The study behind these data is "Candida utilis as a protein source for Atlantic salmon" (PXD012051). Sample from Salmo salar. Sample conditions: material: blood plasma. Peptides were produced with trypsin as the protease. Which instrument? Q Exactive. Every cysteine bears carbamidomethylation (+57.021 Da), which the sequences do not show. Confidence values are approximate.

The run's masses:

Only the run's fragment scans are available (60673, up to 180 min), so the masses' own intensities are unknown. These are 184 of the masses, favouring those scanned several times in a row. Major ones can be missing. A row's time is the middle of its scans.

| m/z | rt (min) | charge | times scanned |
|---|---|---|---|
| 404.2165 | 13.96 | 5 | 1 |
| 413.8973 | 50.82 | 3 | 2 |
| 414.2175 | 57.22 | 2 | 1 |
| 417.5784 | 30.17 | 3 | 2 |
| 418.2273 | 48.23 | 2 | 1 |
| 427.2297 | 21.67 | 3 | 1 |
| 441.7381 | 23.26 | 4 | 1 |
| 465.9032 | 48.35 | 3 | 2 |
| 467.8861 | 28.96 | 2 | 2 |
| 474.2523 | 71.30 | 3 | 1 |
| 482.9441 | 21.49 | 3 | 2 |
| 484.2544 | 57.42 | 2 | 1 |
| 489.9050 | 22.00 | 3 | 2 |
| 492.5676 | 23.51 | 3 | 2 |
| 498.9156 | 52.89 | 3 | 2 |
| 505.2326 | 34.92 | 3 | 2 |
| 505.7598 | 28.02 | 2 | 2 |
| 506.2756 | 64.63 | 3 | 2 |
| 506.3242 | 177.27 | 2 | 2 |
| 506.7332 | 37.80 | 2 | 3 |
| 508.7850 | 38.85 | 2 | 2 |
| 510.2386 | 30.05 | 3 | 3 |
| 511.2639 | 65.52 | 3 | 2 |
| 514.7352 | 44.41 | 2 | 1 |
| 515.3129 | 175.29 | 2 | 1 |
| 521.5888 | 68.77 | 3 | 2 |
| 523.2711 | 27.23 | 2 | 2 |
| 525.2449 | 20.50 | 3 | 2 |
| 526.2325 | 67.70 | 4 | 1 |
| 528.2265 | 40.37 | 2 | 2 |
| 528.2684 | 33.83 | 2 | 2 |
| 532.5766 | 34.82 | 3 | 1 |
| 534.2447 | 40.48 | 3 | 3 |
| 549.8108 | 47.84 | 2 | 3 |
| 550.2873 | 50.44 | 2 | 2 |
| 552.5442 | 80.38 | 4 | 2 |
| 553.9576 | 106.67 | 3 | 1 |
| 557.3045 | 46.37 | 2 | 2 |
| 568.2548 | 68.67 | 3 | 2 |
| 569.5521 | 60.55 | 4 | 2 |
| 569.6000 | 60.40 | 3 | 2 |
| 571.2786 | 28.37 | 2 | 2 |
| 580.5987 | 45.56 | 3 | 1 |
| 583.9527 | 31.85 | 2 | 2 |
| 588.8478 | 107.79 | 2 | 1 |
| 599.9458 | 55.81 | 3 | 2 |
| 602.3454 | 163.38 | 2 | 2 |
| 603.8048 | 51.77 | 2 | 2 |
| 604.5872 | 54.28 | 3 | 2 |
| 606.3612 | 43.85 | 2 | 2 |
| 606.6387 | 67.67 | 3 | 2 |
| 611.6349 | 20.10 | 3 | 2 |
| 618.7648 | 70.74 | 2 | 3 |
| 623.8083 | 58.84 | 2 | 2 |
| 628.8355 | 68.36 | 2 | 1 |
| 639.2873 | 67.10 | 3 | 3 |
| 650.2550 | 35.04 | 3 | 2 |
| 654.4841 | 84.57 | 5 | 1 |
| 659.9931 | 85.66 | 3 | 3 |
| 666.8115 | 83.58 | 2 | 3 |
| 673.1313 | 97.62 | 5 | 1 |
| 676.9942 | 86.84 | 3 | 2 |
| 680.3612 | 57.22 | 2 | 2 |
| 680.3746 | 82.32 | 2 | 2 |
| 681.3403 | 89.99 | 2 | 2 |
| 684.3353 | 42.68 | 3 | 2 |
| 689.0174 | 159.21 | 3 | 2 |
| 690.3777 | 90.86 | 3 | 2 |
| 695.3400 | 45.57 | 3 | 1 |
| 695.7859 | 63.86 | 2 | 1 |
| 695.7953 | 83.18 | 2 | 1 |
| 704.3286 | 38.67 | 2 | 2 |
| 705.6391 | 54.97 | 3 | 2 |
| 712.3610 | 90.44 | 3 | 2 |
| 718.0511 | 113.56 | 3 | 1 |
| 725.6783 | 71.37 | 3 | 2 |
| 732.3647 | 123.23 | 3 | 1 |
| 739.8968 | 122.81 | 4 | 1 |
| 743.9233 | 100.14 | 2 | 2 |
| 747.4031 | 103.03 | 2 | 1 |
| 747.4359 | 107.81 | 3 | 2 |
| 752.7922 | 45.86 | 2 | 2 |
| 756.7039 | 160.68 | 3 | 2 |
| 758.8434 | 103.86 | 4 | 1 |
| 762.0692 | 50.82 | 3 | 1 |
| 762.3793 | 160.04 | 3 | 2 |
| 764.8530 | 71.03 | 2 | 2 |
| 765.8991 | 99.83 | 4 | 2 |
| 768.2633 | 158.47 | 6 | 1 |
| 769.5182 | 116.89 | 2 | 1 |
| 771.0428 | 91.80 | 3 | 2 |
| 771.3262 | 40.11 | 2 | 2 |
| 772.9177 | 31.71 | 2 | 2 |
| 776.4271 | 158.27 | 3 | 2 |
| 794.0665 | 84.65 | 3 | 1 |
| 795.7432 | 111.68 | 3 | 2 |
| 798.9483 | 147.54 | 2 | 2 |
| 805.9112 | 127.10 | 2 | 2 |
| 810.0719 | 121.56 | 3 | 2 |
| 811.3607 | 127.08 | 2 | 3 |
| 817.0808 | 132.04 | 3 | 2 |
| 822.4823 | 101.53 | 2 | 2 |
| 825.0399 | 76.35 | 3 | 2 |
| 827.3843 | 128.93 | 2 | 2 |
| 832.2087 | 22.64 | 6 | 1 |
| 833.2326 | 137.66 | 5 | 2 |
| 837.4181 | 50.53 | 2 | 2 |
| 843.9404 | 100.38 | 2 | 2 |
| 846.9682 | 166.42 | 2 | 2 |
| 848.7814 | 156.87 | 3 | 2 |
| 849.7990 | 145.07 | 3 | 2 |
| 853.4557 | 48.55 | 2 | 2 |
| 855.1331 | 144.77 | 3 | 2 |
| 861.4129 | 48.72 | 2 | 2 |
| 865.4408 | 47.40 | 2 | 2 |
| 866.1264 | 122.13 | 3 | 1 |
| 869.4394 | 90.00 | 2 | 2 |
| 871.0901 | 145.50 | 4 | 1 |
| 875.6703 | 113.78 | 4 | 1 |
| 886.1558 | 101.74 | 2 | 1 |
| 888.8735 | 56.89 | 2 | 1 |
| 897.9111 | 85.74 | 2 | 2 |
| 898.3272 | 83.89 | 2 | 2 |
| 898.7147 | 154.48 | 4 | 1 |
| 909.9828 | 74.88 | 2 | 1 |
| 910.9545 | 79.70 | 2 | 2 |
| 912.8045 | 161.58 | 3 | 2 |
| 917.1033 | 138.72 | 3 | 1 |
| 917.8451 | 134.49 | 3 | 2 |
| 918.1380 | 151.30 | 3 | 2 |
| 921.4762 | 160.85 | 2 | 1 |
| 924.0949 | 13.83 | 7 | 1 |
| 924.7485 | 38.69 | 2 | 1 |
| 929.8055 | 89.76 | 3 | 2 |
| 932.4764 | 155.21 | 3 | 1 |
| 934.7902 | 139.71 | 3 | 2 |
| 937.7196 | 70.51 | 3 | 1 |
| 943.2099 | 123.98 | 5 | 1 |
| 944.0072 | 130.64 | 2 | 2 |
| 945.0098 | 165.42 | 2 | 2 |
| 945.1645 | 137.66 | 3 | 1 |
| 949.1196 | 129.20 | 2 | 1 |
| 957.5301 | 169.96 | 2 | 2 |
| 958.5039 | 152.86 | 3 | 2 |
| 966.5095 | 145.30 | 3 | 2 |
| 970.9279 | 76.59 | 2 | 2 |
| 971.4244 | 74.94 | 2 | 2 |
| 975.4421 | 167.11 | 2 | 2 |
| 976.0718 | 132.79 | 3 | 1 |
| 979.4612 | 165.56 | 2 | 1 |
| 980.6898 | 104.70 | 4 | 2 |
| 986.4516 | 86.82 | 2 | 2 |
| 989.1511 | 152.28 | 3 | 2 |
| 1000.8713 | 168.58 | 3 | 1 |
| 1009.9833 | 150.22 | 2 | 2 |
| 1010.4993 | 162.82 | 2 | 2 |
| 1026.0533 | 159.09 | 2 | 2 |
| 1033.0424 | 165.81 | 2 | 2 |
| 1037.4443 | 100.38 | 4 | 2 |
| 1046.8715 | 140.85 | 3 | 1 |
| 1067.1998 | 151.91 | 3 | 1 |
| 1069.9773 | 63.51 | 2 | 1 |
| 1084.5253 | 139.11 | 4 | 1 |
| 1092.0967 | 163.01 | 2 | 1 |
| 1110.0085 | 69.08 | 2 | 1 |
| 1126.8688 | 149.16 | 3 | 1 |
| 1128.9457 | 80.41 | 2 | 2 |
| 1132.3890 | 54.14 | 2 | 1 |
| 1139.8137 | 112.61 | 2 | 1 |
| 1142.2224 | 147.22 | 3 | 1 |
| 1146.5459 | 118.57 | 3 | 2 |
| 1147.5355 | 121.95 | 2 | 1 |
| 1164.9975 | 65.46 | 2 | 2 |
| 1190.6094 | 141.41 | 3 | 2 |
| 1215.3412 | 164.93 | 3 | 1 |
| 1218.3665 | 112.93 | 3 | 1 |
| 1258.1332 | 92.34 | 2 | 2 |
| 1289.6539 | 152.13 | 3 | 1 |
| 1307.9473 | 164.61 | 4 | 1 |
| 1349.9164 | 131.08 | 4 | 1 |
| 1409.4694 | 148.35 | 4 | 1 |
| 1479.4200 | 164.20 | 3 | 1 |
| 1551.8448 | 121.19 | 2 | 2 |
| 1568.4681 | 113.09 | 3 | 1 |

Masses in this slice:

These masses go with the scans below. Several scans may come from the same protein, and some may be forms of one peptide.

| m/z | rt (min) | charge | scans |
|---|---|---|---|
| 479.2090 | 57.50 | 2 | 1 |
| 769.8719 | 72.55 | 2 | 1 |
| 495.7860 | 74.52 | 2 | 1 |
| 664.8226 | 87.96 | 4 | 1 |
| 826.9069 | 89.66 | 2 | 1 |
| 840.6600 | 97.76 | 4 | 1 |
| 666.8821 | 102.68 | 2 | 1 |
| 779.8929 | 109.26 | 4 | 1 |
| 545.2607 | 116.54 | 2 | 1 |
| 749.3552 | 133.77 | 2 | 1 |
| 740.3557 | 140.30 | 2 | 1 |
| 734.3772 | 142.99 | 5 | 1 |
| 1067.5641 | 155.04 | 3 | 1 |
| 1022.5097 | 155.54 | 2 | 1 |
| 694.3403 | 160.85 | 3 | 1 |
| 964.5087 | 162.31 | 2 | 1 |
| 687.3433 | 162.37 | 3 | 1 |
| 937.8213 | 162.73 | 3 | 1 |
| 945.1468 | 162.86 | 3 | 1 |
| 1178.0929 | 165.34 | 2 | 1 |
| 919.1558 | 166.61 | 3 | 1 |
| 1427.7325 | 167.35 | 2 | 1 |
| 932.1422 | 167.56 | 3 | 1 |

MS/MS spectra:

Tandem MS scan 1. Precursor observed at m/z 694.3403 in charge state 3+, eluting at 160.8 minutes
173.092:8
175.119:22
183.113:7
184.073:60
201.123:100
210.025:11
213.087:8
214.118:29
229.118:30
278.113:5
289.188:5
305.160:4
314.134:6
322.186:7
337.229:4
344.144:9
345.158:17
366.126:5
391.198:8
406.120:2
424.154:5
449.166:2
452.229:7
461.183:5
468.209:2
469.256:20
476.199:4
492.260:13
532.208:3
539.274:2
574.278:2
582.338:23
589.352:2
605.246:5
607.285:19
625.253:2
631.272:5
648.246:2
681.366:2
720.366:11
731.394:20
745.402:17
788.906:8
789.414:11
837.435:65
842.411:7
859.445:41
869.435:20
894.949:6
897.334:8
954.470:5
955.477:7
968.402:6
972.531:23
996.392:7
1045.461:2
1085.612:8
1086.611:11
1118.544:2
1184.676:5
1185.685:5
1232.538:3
Best candidate: DLDPDTAM[Oxidation]VLINYIFFR plus a sodium ion in place of a proton (+21.982 Da), site not determined (highly likely, 90%)
From: Alpha-1-antitrypsin homolog (LOC106608112, A0A1S3SAE4)
Fragment ions: 173.092 (int TA) | 175.119 (y(1)) | 201.123 (a(2)) | 213.087 (int DP) | 229.118 (b(2)) | 278.113 (int NY) | 305.160 (y(2)-NH3) | 322.186 (y(2)) | 344.144 (b(3)) | 391.198 (int INY) | 452.229 (y(3)-NH3) | 469.256 (y(3)) | 582.338 (y(4)) | 745.402 (y(5)) | 837.435 (y(14)-CH4SO++) | 842.411 (y(6)-NH3) | 859.445 (y(6)) | 869.435 (y(14)++) | 968.402 (a(9)) | 972.531 (y(7)) | 996.392 (b(9)) | 1085.612 (y(8)) | 1086.611 (y(8) iso1) | 1184.676 (y(9)) | 1185.685 (y(9) iso1)

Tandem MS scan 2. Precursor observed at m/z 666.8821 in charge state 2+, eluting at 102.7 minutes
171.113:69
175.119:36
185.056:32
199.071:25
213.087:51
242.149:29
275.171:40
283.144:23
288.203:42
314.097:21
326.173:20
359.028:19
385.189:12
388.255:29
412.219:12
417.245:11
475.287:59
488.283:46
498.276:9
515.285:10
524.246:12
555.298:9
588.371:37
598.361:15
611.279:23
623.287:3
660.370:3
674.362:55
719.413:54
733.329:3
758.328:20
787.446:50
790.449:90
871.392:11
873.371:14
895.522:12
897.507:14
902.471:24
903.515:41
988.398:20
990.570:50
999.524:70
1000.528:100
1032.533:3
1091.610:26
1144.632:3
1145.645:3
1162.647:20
Best candidate: GIATSLAMLSLGAK (almost certain, 99%)
From: Alpha-1-antitrypsin homolog (LOC106608112, A0A1S3SAE4)
Fragment ions: 171.113 (b(2)) | 242.149 (b(3)) | 275.171 (y(3)) | 388.255 (y(4)) | 412.219 (b(5)-H2O) | 475.287 (y(5)) | 588.371 (y(6)) | 719.413 (y(7)) | 790.449 (y(8)) | 990.570 (y(10)) | 1091.610 (y(11)) | 1144.632 (y(12)-H2O) | 1145.645 (y(12)-H2O iso1) | 1162.647 (y(12))

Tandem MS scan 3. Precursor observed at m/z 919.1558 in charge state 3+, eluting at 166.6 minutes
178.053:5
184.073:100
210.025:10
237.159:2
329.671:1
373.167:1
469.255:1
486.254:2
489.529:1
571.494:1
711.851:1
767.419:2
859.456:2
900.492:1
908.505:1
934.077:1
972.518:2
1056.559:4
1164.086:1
Best candidate: [Carbamyl]-ITDIVKDLDPDTAMVLINYIFFR (less likely, 35%)
From: Alpha-1-antitrypsin homolog (LOC106608112, A0A1S3SAE4), if the peptide is right
Fragment ions: 373.167 (b(3)) | 469.255 (y(3)) | 486.254 (b(4)) | 711.851 (b(13)-H2O++) | 859.456 (y(6)) | 972.518 (y(7)) | 1056.559 (b(9))

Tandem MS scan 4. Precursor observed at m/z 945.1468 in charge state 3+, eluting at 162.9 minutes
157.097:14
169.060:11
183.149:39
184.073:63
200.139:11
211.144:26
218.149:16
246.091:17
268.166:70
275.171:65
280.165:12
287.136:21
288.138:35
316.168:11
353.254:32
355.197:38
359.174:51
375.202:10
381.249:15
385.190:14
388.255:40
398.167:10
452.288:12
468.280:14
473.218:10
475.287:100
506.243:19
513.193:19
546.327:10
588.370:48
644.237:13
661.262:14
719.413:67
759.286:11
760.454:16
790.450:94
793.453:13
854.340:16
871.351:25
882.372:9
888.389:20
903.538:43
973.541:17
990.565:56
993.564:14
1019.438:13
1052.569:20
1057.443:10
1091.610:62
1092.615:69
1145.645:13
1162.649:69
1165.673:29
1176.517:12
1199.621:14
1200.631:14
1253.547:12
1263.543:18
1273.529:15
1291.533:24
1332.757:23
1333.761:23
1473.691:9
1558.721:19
Best candidate: not identified

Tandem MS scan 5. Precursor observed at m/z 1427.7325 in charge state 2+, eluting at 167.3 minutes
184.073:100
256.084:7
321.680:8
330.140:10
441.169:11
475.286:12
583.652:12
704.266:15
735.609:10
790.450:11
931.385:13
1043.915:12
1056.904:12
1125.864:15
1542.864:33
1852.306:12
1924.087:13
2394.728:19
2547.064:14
Best candidate: [Carbamyl]-ANTENMNIFFSPLGIATSLAMLSLGAK (about even, 40%)
From: Alpha-1-antitrypsin homolog (LOC106608112, A0A1S3SAE4), if the peptide is right
Fragment ions: 330.140 (b(3)) | 441.169 (b(4)-H2O) | 475.286 (y(5)) | 704.266 (b(6)) | 790.450 (y(8)) | 931.385 (b(8)) | 1542.864 (y(16)) | 1924.087 (y(19))

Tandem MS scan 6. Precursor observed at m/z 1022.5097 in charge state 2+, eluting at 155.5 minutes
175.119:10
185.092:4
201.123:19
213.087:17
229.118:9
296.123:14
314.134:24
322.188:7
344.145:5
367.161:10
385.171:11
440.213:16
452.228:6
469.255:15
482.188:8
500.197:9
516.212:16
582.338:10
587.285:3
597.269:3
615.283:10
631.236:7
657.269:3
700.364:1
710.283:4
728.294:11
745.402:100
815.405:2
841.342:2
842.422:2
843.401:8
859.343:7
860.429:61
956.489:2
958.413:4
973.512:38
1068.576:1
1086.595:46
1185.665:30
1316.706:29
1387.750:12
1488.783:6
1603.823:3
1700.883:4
Relative to scan 1, this peptide measures about 36.99 Da lighter. Recurring here: that scan's b(2), b(3), y(1), y(2), y(3), y(4) and y(5).
Best candidate: DLDPDTAMVLIN[Deamidated]YIFFR (almost certain, 99%)
From: Alpha-1-antitrypsin homolog (LOC106608112, A0A1S3SAE4)
Fragment ions: 175.119 (y(1)) | 185.092 (int DP-CO) | 201.123 (a(2)) | 213.087 (int DP) | 229.118 (b(2)) | 296.123 (int PDT-H2O) | 314.134 (int PDT) | 322.188 (y(2)) | 344.145 (b(3)) | 385.171 (int PDTA) | 452.228 (y(3)-NH3) | 469.255 (y(3)) | 516.212 (int PDTAM) | 582.338 (y(4)) | 615.283 (int PDTAMV) | 657.269 (b(6)) | 745.402 (y(5)) | 841.342 (b(8)-H2O) | 842.422 (y(14)-NH3++) | 843.401 (y(6)-NH3) | 859.343 (b(8)) | 860.429 (y(6)) | 956.489 (y(7)-NH3) | 958.413 (b(9)) | 973.512 (y(7)) | 1086.595 (y(8)) | 1185.665 (y(9)) | 1316.706 (y(10)) | 1387.750 (y(11)) | 1488.783 (y(12)) | 1603.823 (y(13)) | 1700.883 (y(14))

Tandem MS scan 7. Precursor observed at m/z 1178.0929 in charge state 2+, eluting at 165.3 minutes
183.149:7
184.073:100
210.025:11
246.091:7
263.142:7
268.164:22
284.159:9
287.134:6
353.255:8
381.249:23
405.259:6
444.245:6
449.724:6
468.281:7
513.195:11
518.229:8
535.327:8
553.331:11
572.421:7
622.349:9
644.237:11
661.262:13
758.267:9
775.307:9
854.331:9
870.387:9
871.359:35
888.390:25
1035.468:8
Best candidate: ANTENMNIFFSPLGIATSLAML (highly likely, 90%)
From: Alpha-1-antitrypsin homolog (LOC106608112, A0A1S3SAE4)
Fragment ions: 263.142 (y(2)) | 268.164 (int PLG) | 287.134 (b(3)) | 381.249 (int PLGI) | 513.195 (b(5)-NH3) | 553.331 (int PLGIAT) | 644.237 (b(6)-NH3) | 661.262 (b(6)) | 758.267 (b(7)-NH3) | 775.307 (b(7)) | 870.387 (b(8)-H2O) | 871.359 (b(8)-NH3) | 888.390 (b(8)) | 1035.468 (b(9))

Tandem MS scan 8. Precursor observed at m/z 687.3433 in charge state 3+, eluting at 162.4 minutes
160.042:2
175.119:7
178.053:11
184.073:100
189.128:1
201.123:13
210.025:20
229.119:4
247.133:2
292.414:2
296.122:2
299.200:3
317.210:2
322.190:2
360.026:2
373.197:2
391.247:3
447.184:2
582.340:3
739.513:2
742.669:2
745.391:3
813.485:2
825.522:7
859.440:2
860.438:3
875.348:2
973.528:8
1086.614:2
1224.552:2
Relative to scan 6, the neutral mass is about 16.00 Da heavier. Shared peaks include that scan's b(2), y(1), y(2), y(4), y(5), y(6), y(7) and y(8). Shifted by that mass: that scan's b(8) to 875.348.
Best candidate: DLDPDTAM[Oxidation]VLIN[Deamidated]YIFFR (highly likely, 90%)
From: Alpha-1-antitrypsin homolog (LOC106608112, A0A1S3SAE4)
Fragment ions: 175.119 (y(1)) | 201.123 (a(2)) | 229.119 (b(2)) | 322.190 (y(2)) | 582.340 (y(4)) | 745.391 (y(5)) | 860.438 (y(6)) | 875.348 (b(8)) | 973.528 (y(7)) | 1086.614 (y(8))

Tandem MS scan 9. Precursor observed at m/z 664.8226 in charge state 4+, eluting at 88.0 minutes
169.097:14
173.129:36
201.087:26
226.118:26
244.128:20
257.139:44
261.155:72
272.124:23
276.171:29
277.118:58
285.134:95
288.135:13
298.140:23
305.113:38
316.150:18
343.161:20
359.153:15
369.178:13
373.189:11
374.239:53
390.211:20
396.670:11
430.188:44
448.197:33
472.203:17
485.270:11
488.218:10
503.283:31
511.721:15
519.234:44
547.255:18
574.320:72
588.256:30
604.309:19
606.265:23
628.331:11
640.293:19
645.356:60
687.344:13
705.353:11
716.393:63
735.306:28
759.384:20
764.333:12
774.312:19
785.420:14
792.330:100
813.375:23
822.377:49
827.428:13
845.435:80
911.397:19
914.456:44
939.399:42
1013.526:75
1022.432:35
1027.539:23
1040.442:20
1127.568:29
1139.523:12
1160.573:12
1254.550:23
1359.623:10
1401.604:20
Best candidate: HFYASEGFTVDFKNPAEAAAEINK (almost certain, 99%)
From: Alpha-1-antitrypsin homolog (LOC106608112, A0A1S3SAE4)
Fragment ions: 169.097 (int PA) | 201.087 (int AE) | 244.128 (y(2)-NH3) | 257.139 (a(2)) | 261.155 (y(2)) | 272.124 (int AEA) | 276.171 (int FK) | 285.134 (b(2)) | 298.140 (int PAE) | 316.150 (int TVD) | 343.161 (int AEAA) | 359.153 (b(6)-H2O++) | 369.178 (int PAEA) | 374.239 (y(3)) | 390.211 (int FKN) | 396.670 (b(7)++) | 430.188 (b(3)-H2O) | 448.197 (b(3)) | 485.270 (y(4)-H2O) | 503.283 (y(4)) | 511.721 (b(9)-H2O++) | 519.234 (b(4)) | 574.320 (y(5)) | 588.256 (b(5)-H2O) | 606.265 (b(5)) | 628.331 (y(12)++) | 645.356 (y(6)) | 716.393 (y(7)) | 735.306 (b(6)) | 759.384 (y(14)++) | 764.333 (a(7)) | 774.312 (b(7)-H2O) | 792.330 (b(7)) | 813.375 (b(14)-H2O++) | 822.377 (b(14)++) | 827.428 (y(8)-H2O) | 845.435 (y(8)) | 939.399 (b(8)) | 1013.526 (y(10)) | 1022.432 (b(9)-H2O) | 1040.442 (b(9)) | 1127.568 (y(11)) | 1139.523 (b(10)) | 1254.550 (b(11)) | 1401.604 (b(12))

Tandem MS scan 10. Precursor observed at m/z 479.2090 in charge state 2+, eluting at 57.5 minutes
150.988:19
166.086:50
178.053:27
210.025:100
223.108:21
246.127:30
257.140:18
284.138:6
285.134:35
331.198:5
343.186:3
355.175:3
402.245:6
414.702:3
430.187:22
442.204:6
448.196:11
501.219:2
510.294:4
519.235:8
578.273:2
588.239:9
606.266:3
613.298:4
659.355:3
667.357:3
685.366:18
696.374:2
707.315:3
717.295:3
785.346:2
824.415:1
Compared with scan 9, this peptide measures about 1698.86 Da lighter. Shared peaks include that scan's b(2), b(3), b(4) and b(5).
Best candidate: HFYASEGF (almost certain, 99%)
From: Alpha-1-antitrypsin homolog (LOC106608112, A0A1S3SAE4)
Fragment ions: 166.086 (y(1)) | 223.108 (y(2)) | 257.140 (a(2)) | 285.134 (b(2)) | 430.187 (b(3)-H2O) | 448.196 (b(3)) | 501.219 (b(4)-H2O) | 519.235 (b(4)) | 578.273 (a(5)) | 606.266 (b(5)) | 717.295 (b(6)-H2O)

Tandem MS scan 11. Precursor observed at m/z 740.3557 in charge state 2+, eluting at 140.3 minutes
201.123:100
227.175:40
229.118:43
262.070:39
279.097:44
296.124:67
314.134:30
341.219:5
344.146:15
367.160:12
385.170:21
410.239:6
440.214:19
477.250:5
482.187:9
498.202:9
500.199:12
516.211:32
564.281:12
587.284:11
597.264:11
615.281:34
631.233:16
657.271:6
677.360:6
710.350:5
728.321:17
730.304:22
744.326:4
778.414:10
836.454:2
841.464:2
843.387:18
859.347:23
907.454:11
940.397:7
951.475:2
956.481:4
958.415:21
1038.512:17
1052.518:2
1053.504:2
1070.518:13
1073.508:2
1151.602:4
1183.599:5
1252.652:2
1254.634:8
Relative to scan 6, the neutral mass is about 564.31 Da lighter. The peaks in common include scan 6's b(2), b(3), b(6), b(8) and b(9). Moved by the same mass: that scan's y(6) to 296.124 (y(2) here).
Best candidate: DLDPDTAMVLINY (almost certain, 99%)
From: Alpha-1-antitrypsin homolog (LOC106608112, A0A1S3SAE4)
Fragment ions: 201.123 (a(2)) | 227.175 (int LI) | 229.118 (b(2)) | 279.097 (y(2)-NH3) | 296.124 (y(2)) | 314.134 (int PDT) | 341.219 (int LIN) | 344.146 (b(3)) | 385.170 (int PDTA) | 516.211 (int PDTAM) | 615.281 (int PDTAMV) | 657.271 (b(6)) | 859.347 (b(8)) | 907.454 (y(8)-NH3) | 940.397 (b(9)-H2O) | 958.415 (b(9))

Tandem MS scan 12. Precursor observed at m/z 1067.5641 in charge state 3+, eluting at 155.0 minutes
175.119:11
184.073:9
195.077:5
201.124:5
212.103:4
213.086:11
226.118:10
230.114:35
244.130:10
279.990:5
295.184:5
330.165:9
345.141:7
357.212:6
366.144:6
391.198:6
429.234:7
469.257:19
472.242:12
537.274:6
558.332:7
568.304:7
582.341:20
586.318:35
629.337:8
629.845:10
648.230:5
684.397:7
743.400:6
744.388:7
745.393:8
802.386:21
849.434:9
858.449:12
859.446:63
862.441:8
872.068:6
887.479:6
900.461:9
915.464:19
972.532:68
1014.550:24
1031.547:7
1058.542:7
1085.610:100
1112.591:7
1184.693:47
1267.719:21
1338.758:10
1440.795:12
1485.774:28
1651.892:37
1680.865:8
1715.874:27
Against scan 1, this peptide measures about 1119.67 Da heavier. Recurring here: that scan's y(1), y(3), y(4), y(5), y(6), y(7), y(8) and y(9).
Best candidate: TQDKITDIVKDLDPDTAM[Oxidation]VLINYIFFR (highly likely, 90%)
From: Alpha-1-antitrypsin homolog (LOC106608112, A0A1S3SAE4)
Fragment ions: 175.119 (y(1)) | 212.103 (b(2)-H2O) | 213.086 (b(2)-NH3) | 230.114 (b(2)) | 244.130 (int DK) | 330.165 (int ITD) | 345.141 (b(3)) | 357.212 (int DKI) | 391.198 (int INY) | 429.234 (int TDIV) | 469.257 (y(3)) | 472.242 (int KDLD) | 568.304 (b(5)-H2O) | 582.341 (y(4)) | 586.318 (b(5)) | 629.337 (b(11)++) | 629.845 (b(11)++ iso1) | 743.400 (b(13)++) | 745.393 (y(5)) | 802.386 (b(7)) | 849.434 (b(15)++) | 858.449 (y(14)++) | 859.446 (y(6)) | 887.479 (a(8)) | 915.464 (b(8)) | 972.532 (y(7)) | 1014.550 (b(9)) | 1058.542 (b(19)++) | 1085.610 (y(8)) | 1184.693 (y(9)) | 1267.719 (y(10)-CH4SO) | 1338.758 (y(11)-CH4SO) | 1485.774 (b(13)) | 1651.892 (y(14)-CH4SO) | 1680.865 (b(15)-NH3) | 1715.874 (y(14))

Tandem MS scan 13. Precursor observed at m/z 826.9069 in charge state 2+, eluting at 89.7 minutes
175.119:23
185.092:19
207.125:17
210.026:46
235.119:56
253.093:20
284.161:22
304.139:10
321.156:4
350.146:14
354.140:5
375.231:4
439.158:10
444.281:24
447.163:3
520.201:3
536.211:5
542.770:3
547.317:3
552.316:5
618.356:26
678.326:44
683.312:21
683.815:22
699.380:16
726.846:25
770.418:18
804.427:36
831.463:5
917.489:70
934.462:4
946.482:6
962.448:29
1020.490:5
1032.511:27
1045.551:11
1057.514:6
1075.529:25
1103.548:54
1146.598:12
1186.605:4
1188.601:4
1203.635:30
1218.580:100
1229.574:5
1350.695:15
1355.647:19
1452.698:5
Best candidate: LSPHN[Deamidated]ADFAFTLYR (almost certain, 99%)
From: Alpha-1-antitrypsin homolog (LOC106608112, A0A1S3SAE4)
Fragment ions: 175.119 (y(1)) | 185.092 (int SP) | 207.125 (int PH-CO) | 235.119 (int PH) | 253.093 (int HN[Deamidated]) | 321.156 (y(2)-NH3) | 350.146 (int PHN[Deamidated]) | 439.158 (int HN[Deamidated]AD) | 536.211 (int PHN[Deamidated]AD) | 552.316 (y(4)) | 678.326 (y(11)++) | 699.380 (y(5)) | 726.846 (y(12)++) | 770.418 (y(6)) | 917.489 (y(7)) | 1032.511 (y(8)) | 1103.548 (y(9)) | 1218.580 (y(10)) | 1355.647 (y(11)) | 1452.698 (y(12))

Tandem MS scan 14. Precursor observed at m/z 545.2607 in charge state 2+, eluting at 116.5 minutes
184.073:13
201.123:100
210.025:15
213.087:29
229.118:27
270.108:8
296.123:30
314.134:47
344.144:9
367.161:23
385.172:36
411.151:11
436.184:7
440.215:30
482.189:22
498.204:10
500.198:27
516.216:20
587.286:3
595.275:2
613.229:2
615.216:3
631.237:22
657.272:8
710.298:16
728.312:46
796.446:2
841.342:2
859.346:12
Compared with scan 11, this peptide measures about 390.19 Da lighter. The peaks in common include scan 11's b(2), b(3), b(6) and b(8).
Best candidate: DLDPDTAMVL (almost certain, 99%)
From: Alpha-1-antitrypsin homolog (LOC106608112, A0A1S3SAE4)
Fragment ions: 201.123 (a(2)) | 229.118 (b(2)) | 296.123 (int PDT-H2O) | 314.134 (int PDT) | 344.144 (b(3)) | 385.172 (int PDTA) | 657.272 (b(6)) | 710.298 (b(7)-H2O) | 728.312 (b(7)) | 841.342 (b(8)-H2O) | 859.346 (b(8))

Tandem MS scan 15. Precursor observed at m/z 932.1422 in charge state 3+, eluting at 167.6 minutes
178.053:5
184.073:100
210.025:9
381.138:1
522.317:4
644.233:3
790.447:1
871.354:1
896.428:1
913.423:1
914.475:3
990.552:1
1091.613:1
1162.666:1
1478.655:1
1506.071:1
Best candidate: AN[Ammonia-loss]TENMNIFFSPLGIATSLAMLSLGAK (less likely, 30%); ANTEN[Ammonia-loss]MNIFFSPLGIATSLAMLSLGAK (less likely, 5%)
From: Alpha-1-antitrypsin homolog (LOC106608112, A0A1S3SAE4), if the peptide is right
Fragment ions, taking the likeliest candidate: 381.138 (b(4)-H2O) | 644.233 (b(6)) | 790.447 (y(8)) | 871.354 (b(8)) | 990.552 (y(10)) | 1091.613 (y(11)) | 1162.666 (y(12))

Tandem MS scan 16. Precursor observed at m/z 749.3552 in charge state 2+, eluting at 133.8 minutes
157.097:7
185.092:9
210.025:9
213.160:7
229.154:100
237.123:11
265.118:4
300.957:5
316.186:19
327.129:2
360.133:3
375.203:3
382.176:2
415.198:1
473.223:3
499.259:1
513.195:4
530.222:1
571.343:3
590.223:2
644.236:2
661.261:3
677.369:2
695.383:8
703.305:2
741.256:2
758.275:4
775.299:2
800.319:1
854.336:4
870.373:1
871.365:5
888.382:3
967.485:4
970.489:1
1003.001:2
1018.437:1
Against scan 7, this peptide measures about 857.48 Da lighter. Recurring here: scan 7's b(6), b(7) and b(8).
Best candidate: ANTENMNIFFSPL (almost certain, 99%)
From: Alpha-1-antitrypsin homolog (LOC106608112, A0A1S3SAE4)
Fragment ions: 157.097 (int SP-CO) | 185.092 (int SP) | 229.154 (y(2)) | 316.186 (y(3)) | 360.133 (int NMN) | 375.203 (int NIF) | 382.176 (int FFS) | 513.195 (b(5)-NH3) | 530.222 (b(5)) | 644.236 (b(6)-NH3) | 661.261 (b(6)) | 758.275 (b(7)-NH3) | 775.299 (b(7)) | 870.373 (b(8)-H2O) | 871.365 (b(8)-NH3) | 888.382 (b(8)) | 1018.437 (b(9)-NH3)

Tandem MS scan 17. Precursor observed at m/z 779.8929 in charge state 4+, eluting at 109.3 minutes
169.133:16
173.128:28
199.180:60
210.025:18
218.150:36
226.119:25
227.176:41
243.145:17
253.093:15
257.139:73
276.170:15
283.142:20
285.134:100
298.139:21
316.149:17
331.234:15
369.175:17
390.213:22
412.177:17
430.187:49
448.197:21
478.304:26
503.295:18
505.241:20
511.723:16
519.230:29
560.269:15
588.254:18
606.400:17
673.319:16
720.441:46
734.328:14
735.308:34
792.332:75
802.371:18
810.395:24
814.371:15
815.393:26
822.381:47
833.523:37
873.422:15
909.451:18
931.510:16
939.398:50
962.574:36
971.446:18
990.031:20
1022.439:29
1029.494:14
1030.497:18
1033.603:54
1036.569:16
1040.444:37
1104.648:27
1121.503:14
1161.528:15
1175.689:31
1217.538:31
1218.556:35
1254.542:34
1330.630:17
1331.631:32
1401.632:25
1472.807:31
Best candidate: HFYASEGFTVDFKNPAEAAAEINKFIAK as its M+1 isotope (almost certain, 98%)
From: Alpha-1-antitrypsin homolog (LOC106608112, A0A1S3SAE4)
Fragment ions: 218.150 (y(2)) | 243.145 (int KN) | 257.139 (a(2)) | 276.170 (int FK) | 283.142 (int NPA) | 285.134 (b(2)) | 298.139 (int PAE) | 316.149 (int TVD) | 331.234 (y(3)) | 369.175 (int PAEA) | 390.213 (int FKN) | 430.187 (b(3)-H2O) | 448.197 (b(3)) | 478.304 (y(4)) | 503.295 (int INKF) | 505.241 (int DFKN) | 511.723 (b(9)-H2O++) | 519.230 (b(4)) | 588.254 (b(5)-H2O) | 606.400 (y(5)) | 720.441 (y(6)) | 735.308 (b(6)) | 792.332 (b(7)) | 822.381 (b(14)++) | 833.523 (y(7)) | 931.510 (y(17)++) | 939.398 (b(8)) | 962.574 (y(8)) | 1022.439 (b(9)-H2O) | 1033.603 (y(9)) | 1040.444 (b(9)) | 1104.648 (y(10)) | 1121.503 (b(10)-H2O) | 1175.689 (y(11)) | 1254.542 (b(11)) | 1472.807 (y(14))

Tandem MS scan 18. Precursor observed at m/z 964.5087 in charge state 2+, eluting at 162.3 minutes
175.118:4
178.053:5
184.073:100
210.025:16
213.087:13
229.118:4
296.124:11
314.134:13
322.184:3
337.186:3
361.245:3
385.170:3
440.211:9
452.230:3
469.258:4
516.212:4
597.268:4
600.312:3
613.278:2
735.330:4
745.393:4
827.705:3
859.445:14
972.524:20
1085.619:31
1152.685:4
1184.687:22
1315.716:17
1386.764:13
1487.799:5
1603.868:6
Relative to scan 6, this peptide measures about 116.00 Da lighter. Recurring here: that scan's y(1), y(2), y(3) and y(5). Moved by the same mass: scan 6's y(13) to 1487.799 (y(12) here).
Best candidate: LDPDTAMVLINYIFFR (almost certain, 99%)
From: Alpha-1-antitrypsin homolog (LOC106608112, A0A1S3SAE4)
Fragment ions: 175.118 (y(1)) | 213.087 (int DP) | 229.118 (b(2)) | 296.124 (int PDT-H2O) | 314.134 (int PDT) | 322.184 (y(2)) | 385.170 (int PDTA) | 452.230 (y(3)-NH3) | 469.258 (y(3)) | 516.212 (int PDTAM) | 613.278 (b(6)) | 745.393 (y(5)) | 859.445 (y(6)) | 972.524 (y(7)) | 1085.619 (y(8)) | 1184.687 (y(9)) | 1315.716 (y(10)) | 1386.764 (y(11)) | 1487.799 (y(12))

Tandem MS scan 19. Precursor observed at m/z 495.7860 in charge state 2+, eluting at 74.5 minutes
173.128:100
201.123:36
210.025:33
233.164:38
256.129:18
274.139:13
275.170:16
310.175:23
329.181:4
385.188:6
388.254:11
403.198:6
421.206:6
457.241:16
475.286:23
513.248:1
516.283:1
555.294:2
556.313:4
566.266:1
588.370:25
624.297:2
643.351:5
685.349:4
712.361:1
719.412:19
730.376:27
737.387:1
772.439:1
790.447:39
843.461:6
Against scan 2, the neutral mass is about 342.19 Da lighter. Recurring here: scan 2's y(3), y(4), y(5), y(6), y(7) and y(8).
Best candidate: SLAMLSLGAK (almost certain, 99%)
From: Alpha-1-antitrypsin homolog (LOC106608112, A0A1S3SAE4)
Fragment ions: 173.128 (a(2)) | 201.123 (b(2)) | 275.170 (y(3)) | 329.181 (int SLGA) | 385.188 (b(4)-H2O) | 388.254 (y(4)) | 403.198 (b(4)) | 475.286 (y(5)) | 516.283 (b(5)) | 588.370 (y(6)) | 719.412 (y(7)) | 772.439 (y(8)-H2O) | 790.447 (y(8))

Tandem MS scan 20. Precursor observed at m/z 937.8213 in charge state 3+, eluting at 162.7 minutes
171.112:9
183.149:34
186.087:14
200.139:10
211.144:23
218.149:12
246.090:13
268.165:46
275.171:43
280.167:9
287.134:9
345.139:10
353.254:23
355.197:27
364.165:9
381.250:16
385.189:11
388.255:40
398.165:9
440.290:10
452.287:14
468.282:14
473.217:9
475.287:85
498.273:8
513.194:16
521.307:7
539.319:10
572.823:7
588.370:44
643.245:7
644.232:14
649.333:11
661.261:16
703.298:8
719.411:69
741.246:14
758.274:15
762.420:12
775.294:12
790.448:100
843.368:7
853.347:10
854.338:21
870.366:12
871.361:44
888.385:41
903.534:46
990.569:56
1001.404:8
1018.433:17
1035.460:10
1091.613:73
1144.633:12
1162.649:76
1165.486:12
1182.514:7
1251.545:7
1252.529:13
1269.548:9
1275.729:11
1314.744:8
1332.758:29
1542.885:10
Relative to scan 7, the neutral mass is about 456.27 Da heavier. The peaks in common include that scan's b(3), b(6), b(7), b(8) and b(9). Moved by the same mass: scan 7's y(2) to 719.411 (y(7) here).
Best candidate: ANTENMNIFFSPLGIATSLAMLSLGAK (almost certain, 99%)
From: Alpha-1-antitrypsin homolog (LOC106608112, A0A1S3SAE4)
Fragment ions: 171.112 (int LG) | 183.149 (int PL-CO) | 186.087 (b(2)) | 200.139 (y(2)-H2O) | 211.144 (int PL) | 218.149 (y(2)) | 246.090 (int NM) | 268.165 (int PLG) | 275.171 (y(3)) | 287.134 (b(3)) | 345.139 (int NTE) | 355.197 (int SPLG) | 381.250 (int PLGI) | 388.255 (y(4)) | 398.165 (b(4)-H2O) | 452.287 (int PLGIA) | 473.217 (int NMNI) | 475.287 (y(5)) | 513.194 (b(5)-NH3) | 572.823 (y(12)-H2O++) | 588.370 (y(6)) | 643.245 (b(6)-H2O) | 644.232 (b(6)-NH3) | 661.261 (b(6)) | 719.411 (y(7)) | 758.274 (b(7)-NH3) | 775.294 (b(7)) | 790.448 (y(8)) | 870.366 (b(8)-H2O) | 871.361 (b(8)-NH3) | 888.385 (b(8)) | 903.534 (y(9)) | 990.569 (y(10)) | 1018.433 (b(9)-NH3) | 1035.460 (b(9)) | 1091.613 (y(11)) | 1144.633 (y(12)-H2O) | 1162.649 (y(12)) | 1165.486 (b(10)-NH3) | 1182.514 (b(10)) | 1251.545 (b(11)-H2O) | 1252.529 (b(11)-NH3) | 1269.548 (b(11)) | 1275.729 (y(13)) | 1314.744 (y(14)-H2O) | 1332.758 (y(14)) | 1542.885 (y(16))

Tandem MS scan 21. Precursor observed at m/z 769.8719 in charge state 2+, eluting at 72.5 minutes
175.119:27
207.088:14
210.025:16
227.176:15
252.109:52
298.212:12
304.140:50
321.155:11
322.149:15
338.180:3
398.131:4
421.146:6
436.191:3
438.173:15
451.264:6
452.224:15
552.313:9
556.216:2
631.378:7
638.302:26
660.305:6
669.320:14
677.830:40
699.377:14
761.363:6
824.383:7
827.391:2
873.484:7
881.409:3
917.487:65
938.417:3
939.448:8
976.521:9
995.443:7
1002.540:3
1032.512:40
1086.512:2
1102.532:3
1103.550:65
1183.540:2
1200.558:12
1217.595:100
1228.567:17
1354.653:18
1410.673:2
Against scan 13, the neutral mass is about 114.07 Da lighter. Shared peaks include scan 13's y(1), y(4), y(5), y(7), y(8) and y(9).
Best candidate: SPHNADFAFTLYR (almost certain, 99%)
From: Alpha-1-antitrypsin homolog (LOC106608112, A0A1S3SAE4)
Fragment ions: 175.119 (y(1)) | 252.109 (int HN) | 304.140 (b(3)-H2O) | 321.155 (y(2)-NH3) | 322.149 (b(3)) | 338.180 (y(2)) | 436.191 (b(4)) | 438.173 (int HNAD) | 451.264 (y(3)) | 552.313 (y(4)) | 669.320 (y(11)-NH3++) | 677.830 (y(11)++) | 699.377 (y(5)) | 761.363 (precursor-NH3++) | 917.487 (y(7)) | 1032.512 (y(8)) | 1103.550 (y(9)) | 1200.558 (y(10)-NH3) | 1217.595 (y(10)) | 1354.653 (y(11))

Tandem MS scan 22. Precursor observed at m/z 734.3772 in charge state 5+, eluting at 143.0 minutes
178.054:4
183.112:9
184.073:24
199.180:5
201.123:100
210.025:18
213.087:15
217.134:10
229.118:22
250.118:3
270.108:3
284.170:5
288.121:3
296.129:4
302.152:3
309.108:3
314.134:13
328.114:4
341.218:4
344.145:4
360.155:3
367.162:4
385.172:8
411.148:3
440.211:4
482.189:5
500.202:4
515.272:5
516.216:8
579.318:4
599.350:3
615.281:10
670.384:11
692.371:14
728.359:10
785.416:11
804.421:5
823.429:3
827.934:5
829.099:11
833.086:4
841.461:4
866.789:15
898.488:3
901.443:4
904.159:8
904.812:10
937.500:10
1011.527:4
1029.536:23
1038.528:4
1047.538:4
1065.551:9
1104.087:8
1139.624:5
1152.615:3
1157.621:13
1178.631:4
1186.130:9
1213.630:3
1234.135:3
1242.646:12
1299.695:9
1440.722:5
Best candidate: DLDPDTAMVLINYIFFRGKWDKPFDATLTHK (highly likely, 90%)
From: Alpha-1-antitrypsin homolog (LOC106608112, A0A1S3SAE4)
Fragment ions: 201.123 (a(2)) | 213.087 (int DP) | 229.118 (b(2)) | 270.108 (int DTA-H2O) | 284.170 (y(2)) | 288.121 (int DTA) | 302.152 (int AMV) | 314.134 (int PDT) | 328.114 (int DPD) | 341.218 (int LIN) | 344.145 (b(3)) | 360.155 (int PFD) | 385.172 (int PDTA) | 515.272 (y(9)++) | 516.216 (int PDTAM) | 579.318 (y(10)++) | 599.350 (y(5)) | 615.281 (int PDTAMV) | 670.384 (y(6)) | 785.416 (y(7)) | 904.159 (y(22)+++) | 1011.527 (y(9)-H2O) | 1029.536 (y(9)) | 1038.528 (y(17)-H2O++) | 1047.538 (y(17)++) | 1104.087 (y(18)++) | 1139.624 (y(10)-H2O) | 1157.621 (y(10)) | 1234.135 (y(20)-NH3++) | 1242.646 (y(20)++) | 1440.722 (y(12)-H2O)

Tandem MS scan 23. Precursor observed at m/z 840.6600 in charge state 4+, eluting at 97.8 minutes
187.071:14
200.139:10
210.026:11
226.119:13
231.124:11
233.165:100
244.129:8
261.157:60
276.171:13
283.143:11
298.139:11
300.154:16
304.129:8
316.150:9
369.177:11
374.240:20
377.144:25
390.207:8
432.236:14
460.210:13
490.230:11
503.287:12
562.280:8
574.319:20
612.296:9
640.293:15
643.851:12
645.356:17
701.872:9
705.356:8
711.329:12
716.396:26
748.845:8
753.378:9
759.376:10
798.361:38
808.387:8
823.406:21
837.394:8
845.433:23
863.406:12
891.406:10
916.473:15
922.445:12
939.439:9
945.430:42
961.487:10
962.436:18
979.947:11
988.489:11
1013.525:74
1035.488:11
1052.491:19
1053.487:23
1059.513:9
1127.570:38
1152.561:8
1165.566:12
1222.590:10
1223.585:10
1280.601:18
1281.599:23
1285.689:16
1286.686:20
Against scan 9, the neutral mass is about 703.35 Da heavier. Recurring here: that scan's y(4), y(5), y(6), y(7), y(8), y(10), y(11) and y(14)++. Moved by the same mass: scan 9's b(2) to 988.489 (b(8) here), b(4) to 1222.590 (b(10) here).
Best candidate: FLEDAKHFYASEGFTVDFKNPAEAAAEINK (almost certain, 99%)
From: Alpha-1-antitrypsin homolog (LOC106608112, A0A1S3SAE4)
Fragment ions: 187.071 (int DA) | 200.139 (int AK) | 233.165 (a(2)) | 244.129 (y(2)-NH3) | 261.157 (b(2)) | 276.171 (int FK) | 298.139 (int PAE) | 316.150 (int TVD) | 369.177 (int PAEA) | 374.240 (y(3)) | 503.287 (y(4)) | 574.319 (y(5)) | 645.356 (y(6)) | 701.872 (y(13)++) | 711.329 (b(12)-NH3++) | 716.396 (y(7)) | 759.376 (y(14)++) | 823.406 (b(7)-H2O) | 845.433 (y(8)) | 863.406 (b(15)-H2O++) | 916.473 (y(9)) | 961.487 (y(18)++) | 988.489 (b(8)) | 1013.525 (y(10)) | 1127.570 (y(11)) | 1222.590 (b(10)) | 1223.585 (b(10) iso1)

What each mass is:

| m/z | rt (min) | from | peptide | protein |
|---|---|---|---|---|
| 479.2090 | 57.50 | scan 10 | HFYASEGF | Alpha-1-antitrypsin homolog (A0A1S3SAE4) |
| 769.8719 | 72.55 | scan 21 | SPHNADFAFTLYR | Alpha-1-antitrypsin homolog (A0A1S3SAE4) |
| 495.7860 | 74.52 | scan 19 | SLAMLSLGAK | Alpha-1-antitrypsin homolog (A0A1S3SAE4) |
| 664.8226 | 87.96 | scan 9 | HFYASEGFTVDFKNPAEAAAEINK | Alpha-1-antitrypsin homolog (A0A1S3SAE4) |
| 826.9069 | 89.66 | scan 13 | LSPHN[Deamidated]ADFAFTLYR | Alpha-1-antitrypsin homolog (A0A1S3SAE4) |
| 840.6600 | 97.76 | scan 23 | FLEDAKHFYASEGFTVDFKNPAEAAAEINK | Alpha-1-antitrypsin homolog (A0A1S3SAE4) |
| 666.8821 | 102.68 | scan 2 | GIATSLAMLSLGAK | Alpha-1-antitrypsin homolog (A0A1S3SAE4) |
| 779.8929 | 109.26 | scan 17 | HFYASEGFTVDFKNPAEAAAEINKFIAK as its M+1 isotope | Alpha-1-antitrypsin homolog (A0A1S3SAE4) |
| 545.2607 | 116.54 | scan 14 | DLDPDTAMVL | Alpha-1-antitrypsin homolog (A0A1S3SAE4) |
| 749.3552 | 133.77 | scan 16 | ANTENMNIFFSPL | Alpha-1-antitrypsin homolog (A0A1S3SAE4) |
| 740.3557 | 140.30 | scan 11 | DLDPDTAMVLINY | Alpha-1-antitrypsin homolog (A0A1S3SAE4) |
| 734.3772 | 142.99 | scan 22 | DLDPDTAMVLINYIFFRGKWDKPFDATLTHK | Alpha-1-antitrypsin homolog (A0A1S3SAE4) |
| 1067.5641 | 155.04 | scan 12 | TQDKITDIVKDLDPDTAM[Oxidation]VLINYIFFR | Alpha-1-antitrypsin homolog (A0A1S3SAE4) |
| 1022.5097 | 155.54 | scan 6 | DLDPDTAMVLIN[Deamidated]YIFFR | Alpha-1-antitrypsin homolog (A0A1S3SAE4) |
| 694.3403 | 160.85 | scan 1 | DLDPDTAM[Oxidation]VLINYIFFR, carrying a sodium ion in place of a proton (+21.982 Da) at an undetermined site | Alpha-1-antitrypsin homolog (A0A1S3SAE4) |
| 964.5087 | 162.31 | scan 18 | LDPDTAMVLINYIFFR | Alpha-1-antitrypsin homolog (A0A1S3SAE4) |
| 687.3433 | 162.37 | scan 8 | DLDPDTAM[Oxidation]VLIN[Deamidated]YIFFR | Alpha-1-antitrypsin homolog (A0A1S3SAE4) |
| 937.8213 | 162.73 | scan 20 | ANTENMNIFFSPLGIATSLAMLSLGAK | Alpha-1-antitrypsin homolog (A0A1S3SAE4) |
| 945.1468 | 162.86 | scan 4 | unknown | - |
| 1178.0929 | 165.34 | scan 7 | ANTENMNIFFSPLGIATSLAML | Alpha-1-antitrypsin homolog (A0A1S3SAE4) |
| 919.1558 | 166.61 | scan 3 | [Carbamyl]-ITDIVKDLDPDTAMVLINYIFFR (only a guess) | Alpha-1-antitrypsin homolog (A0A1S3SAE4), if the peptide is right |
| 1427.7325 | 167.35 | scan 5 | [Carbamyl]-ANTENMNIFFSPLGIATSLAMLSLGAK (only a guess) | Alpha-1-antitrypsin homolog (A0A1S3SAE4), if the peptide is right |
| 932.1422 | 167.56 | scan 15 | AN[Ammonia-loss]TENMNIFFSPLGIATSLAMLSLGAK (only a guess) | Alpha-1-antitrypsin homolog (A0A1S3SAE4), if the peptide is right |

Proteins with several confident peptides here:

- Scans 1, 2, 6, 7, 8, 9, 10, 11, 12, 13, 14, 16, 17, 18, 19, 20, 21, 22 and 23: 17 peptides of Alpha-1-antitrypsin homolog (LOC106608112, A0A1S3SAE4). These scans cover residues 59-72, 77-103, 162-195 and 197-237 of its 426 residues. Scans 3, 5 and 15 may belong here too.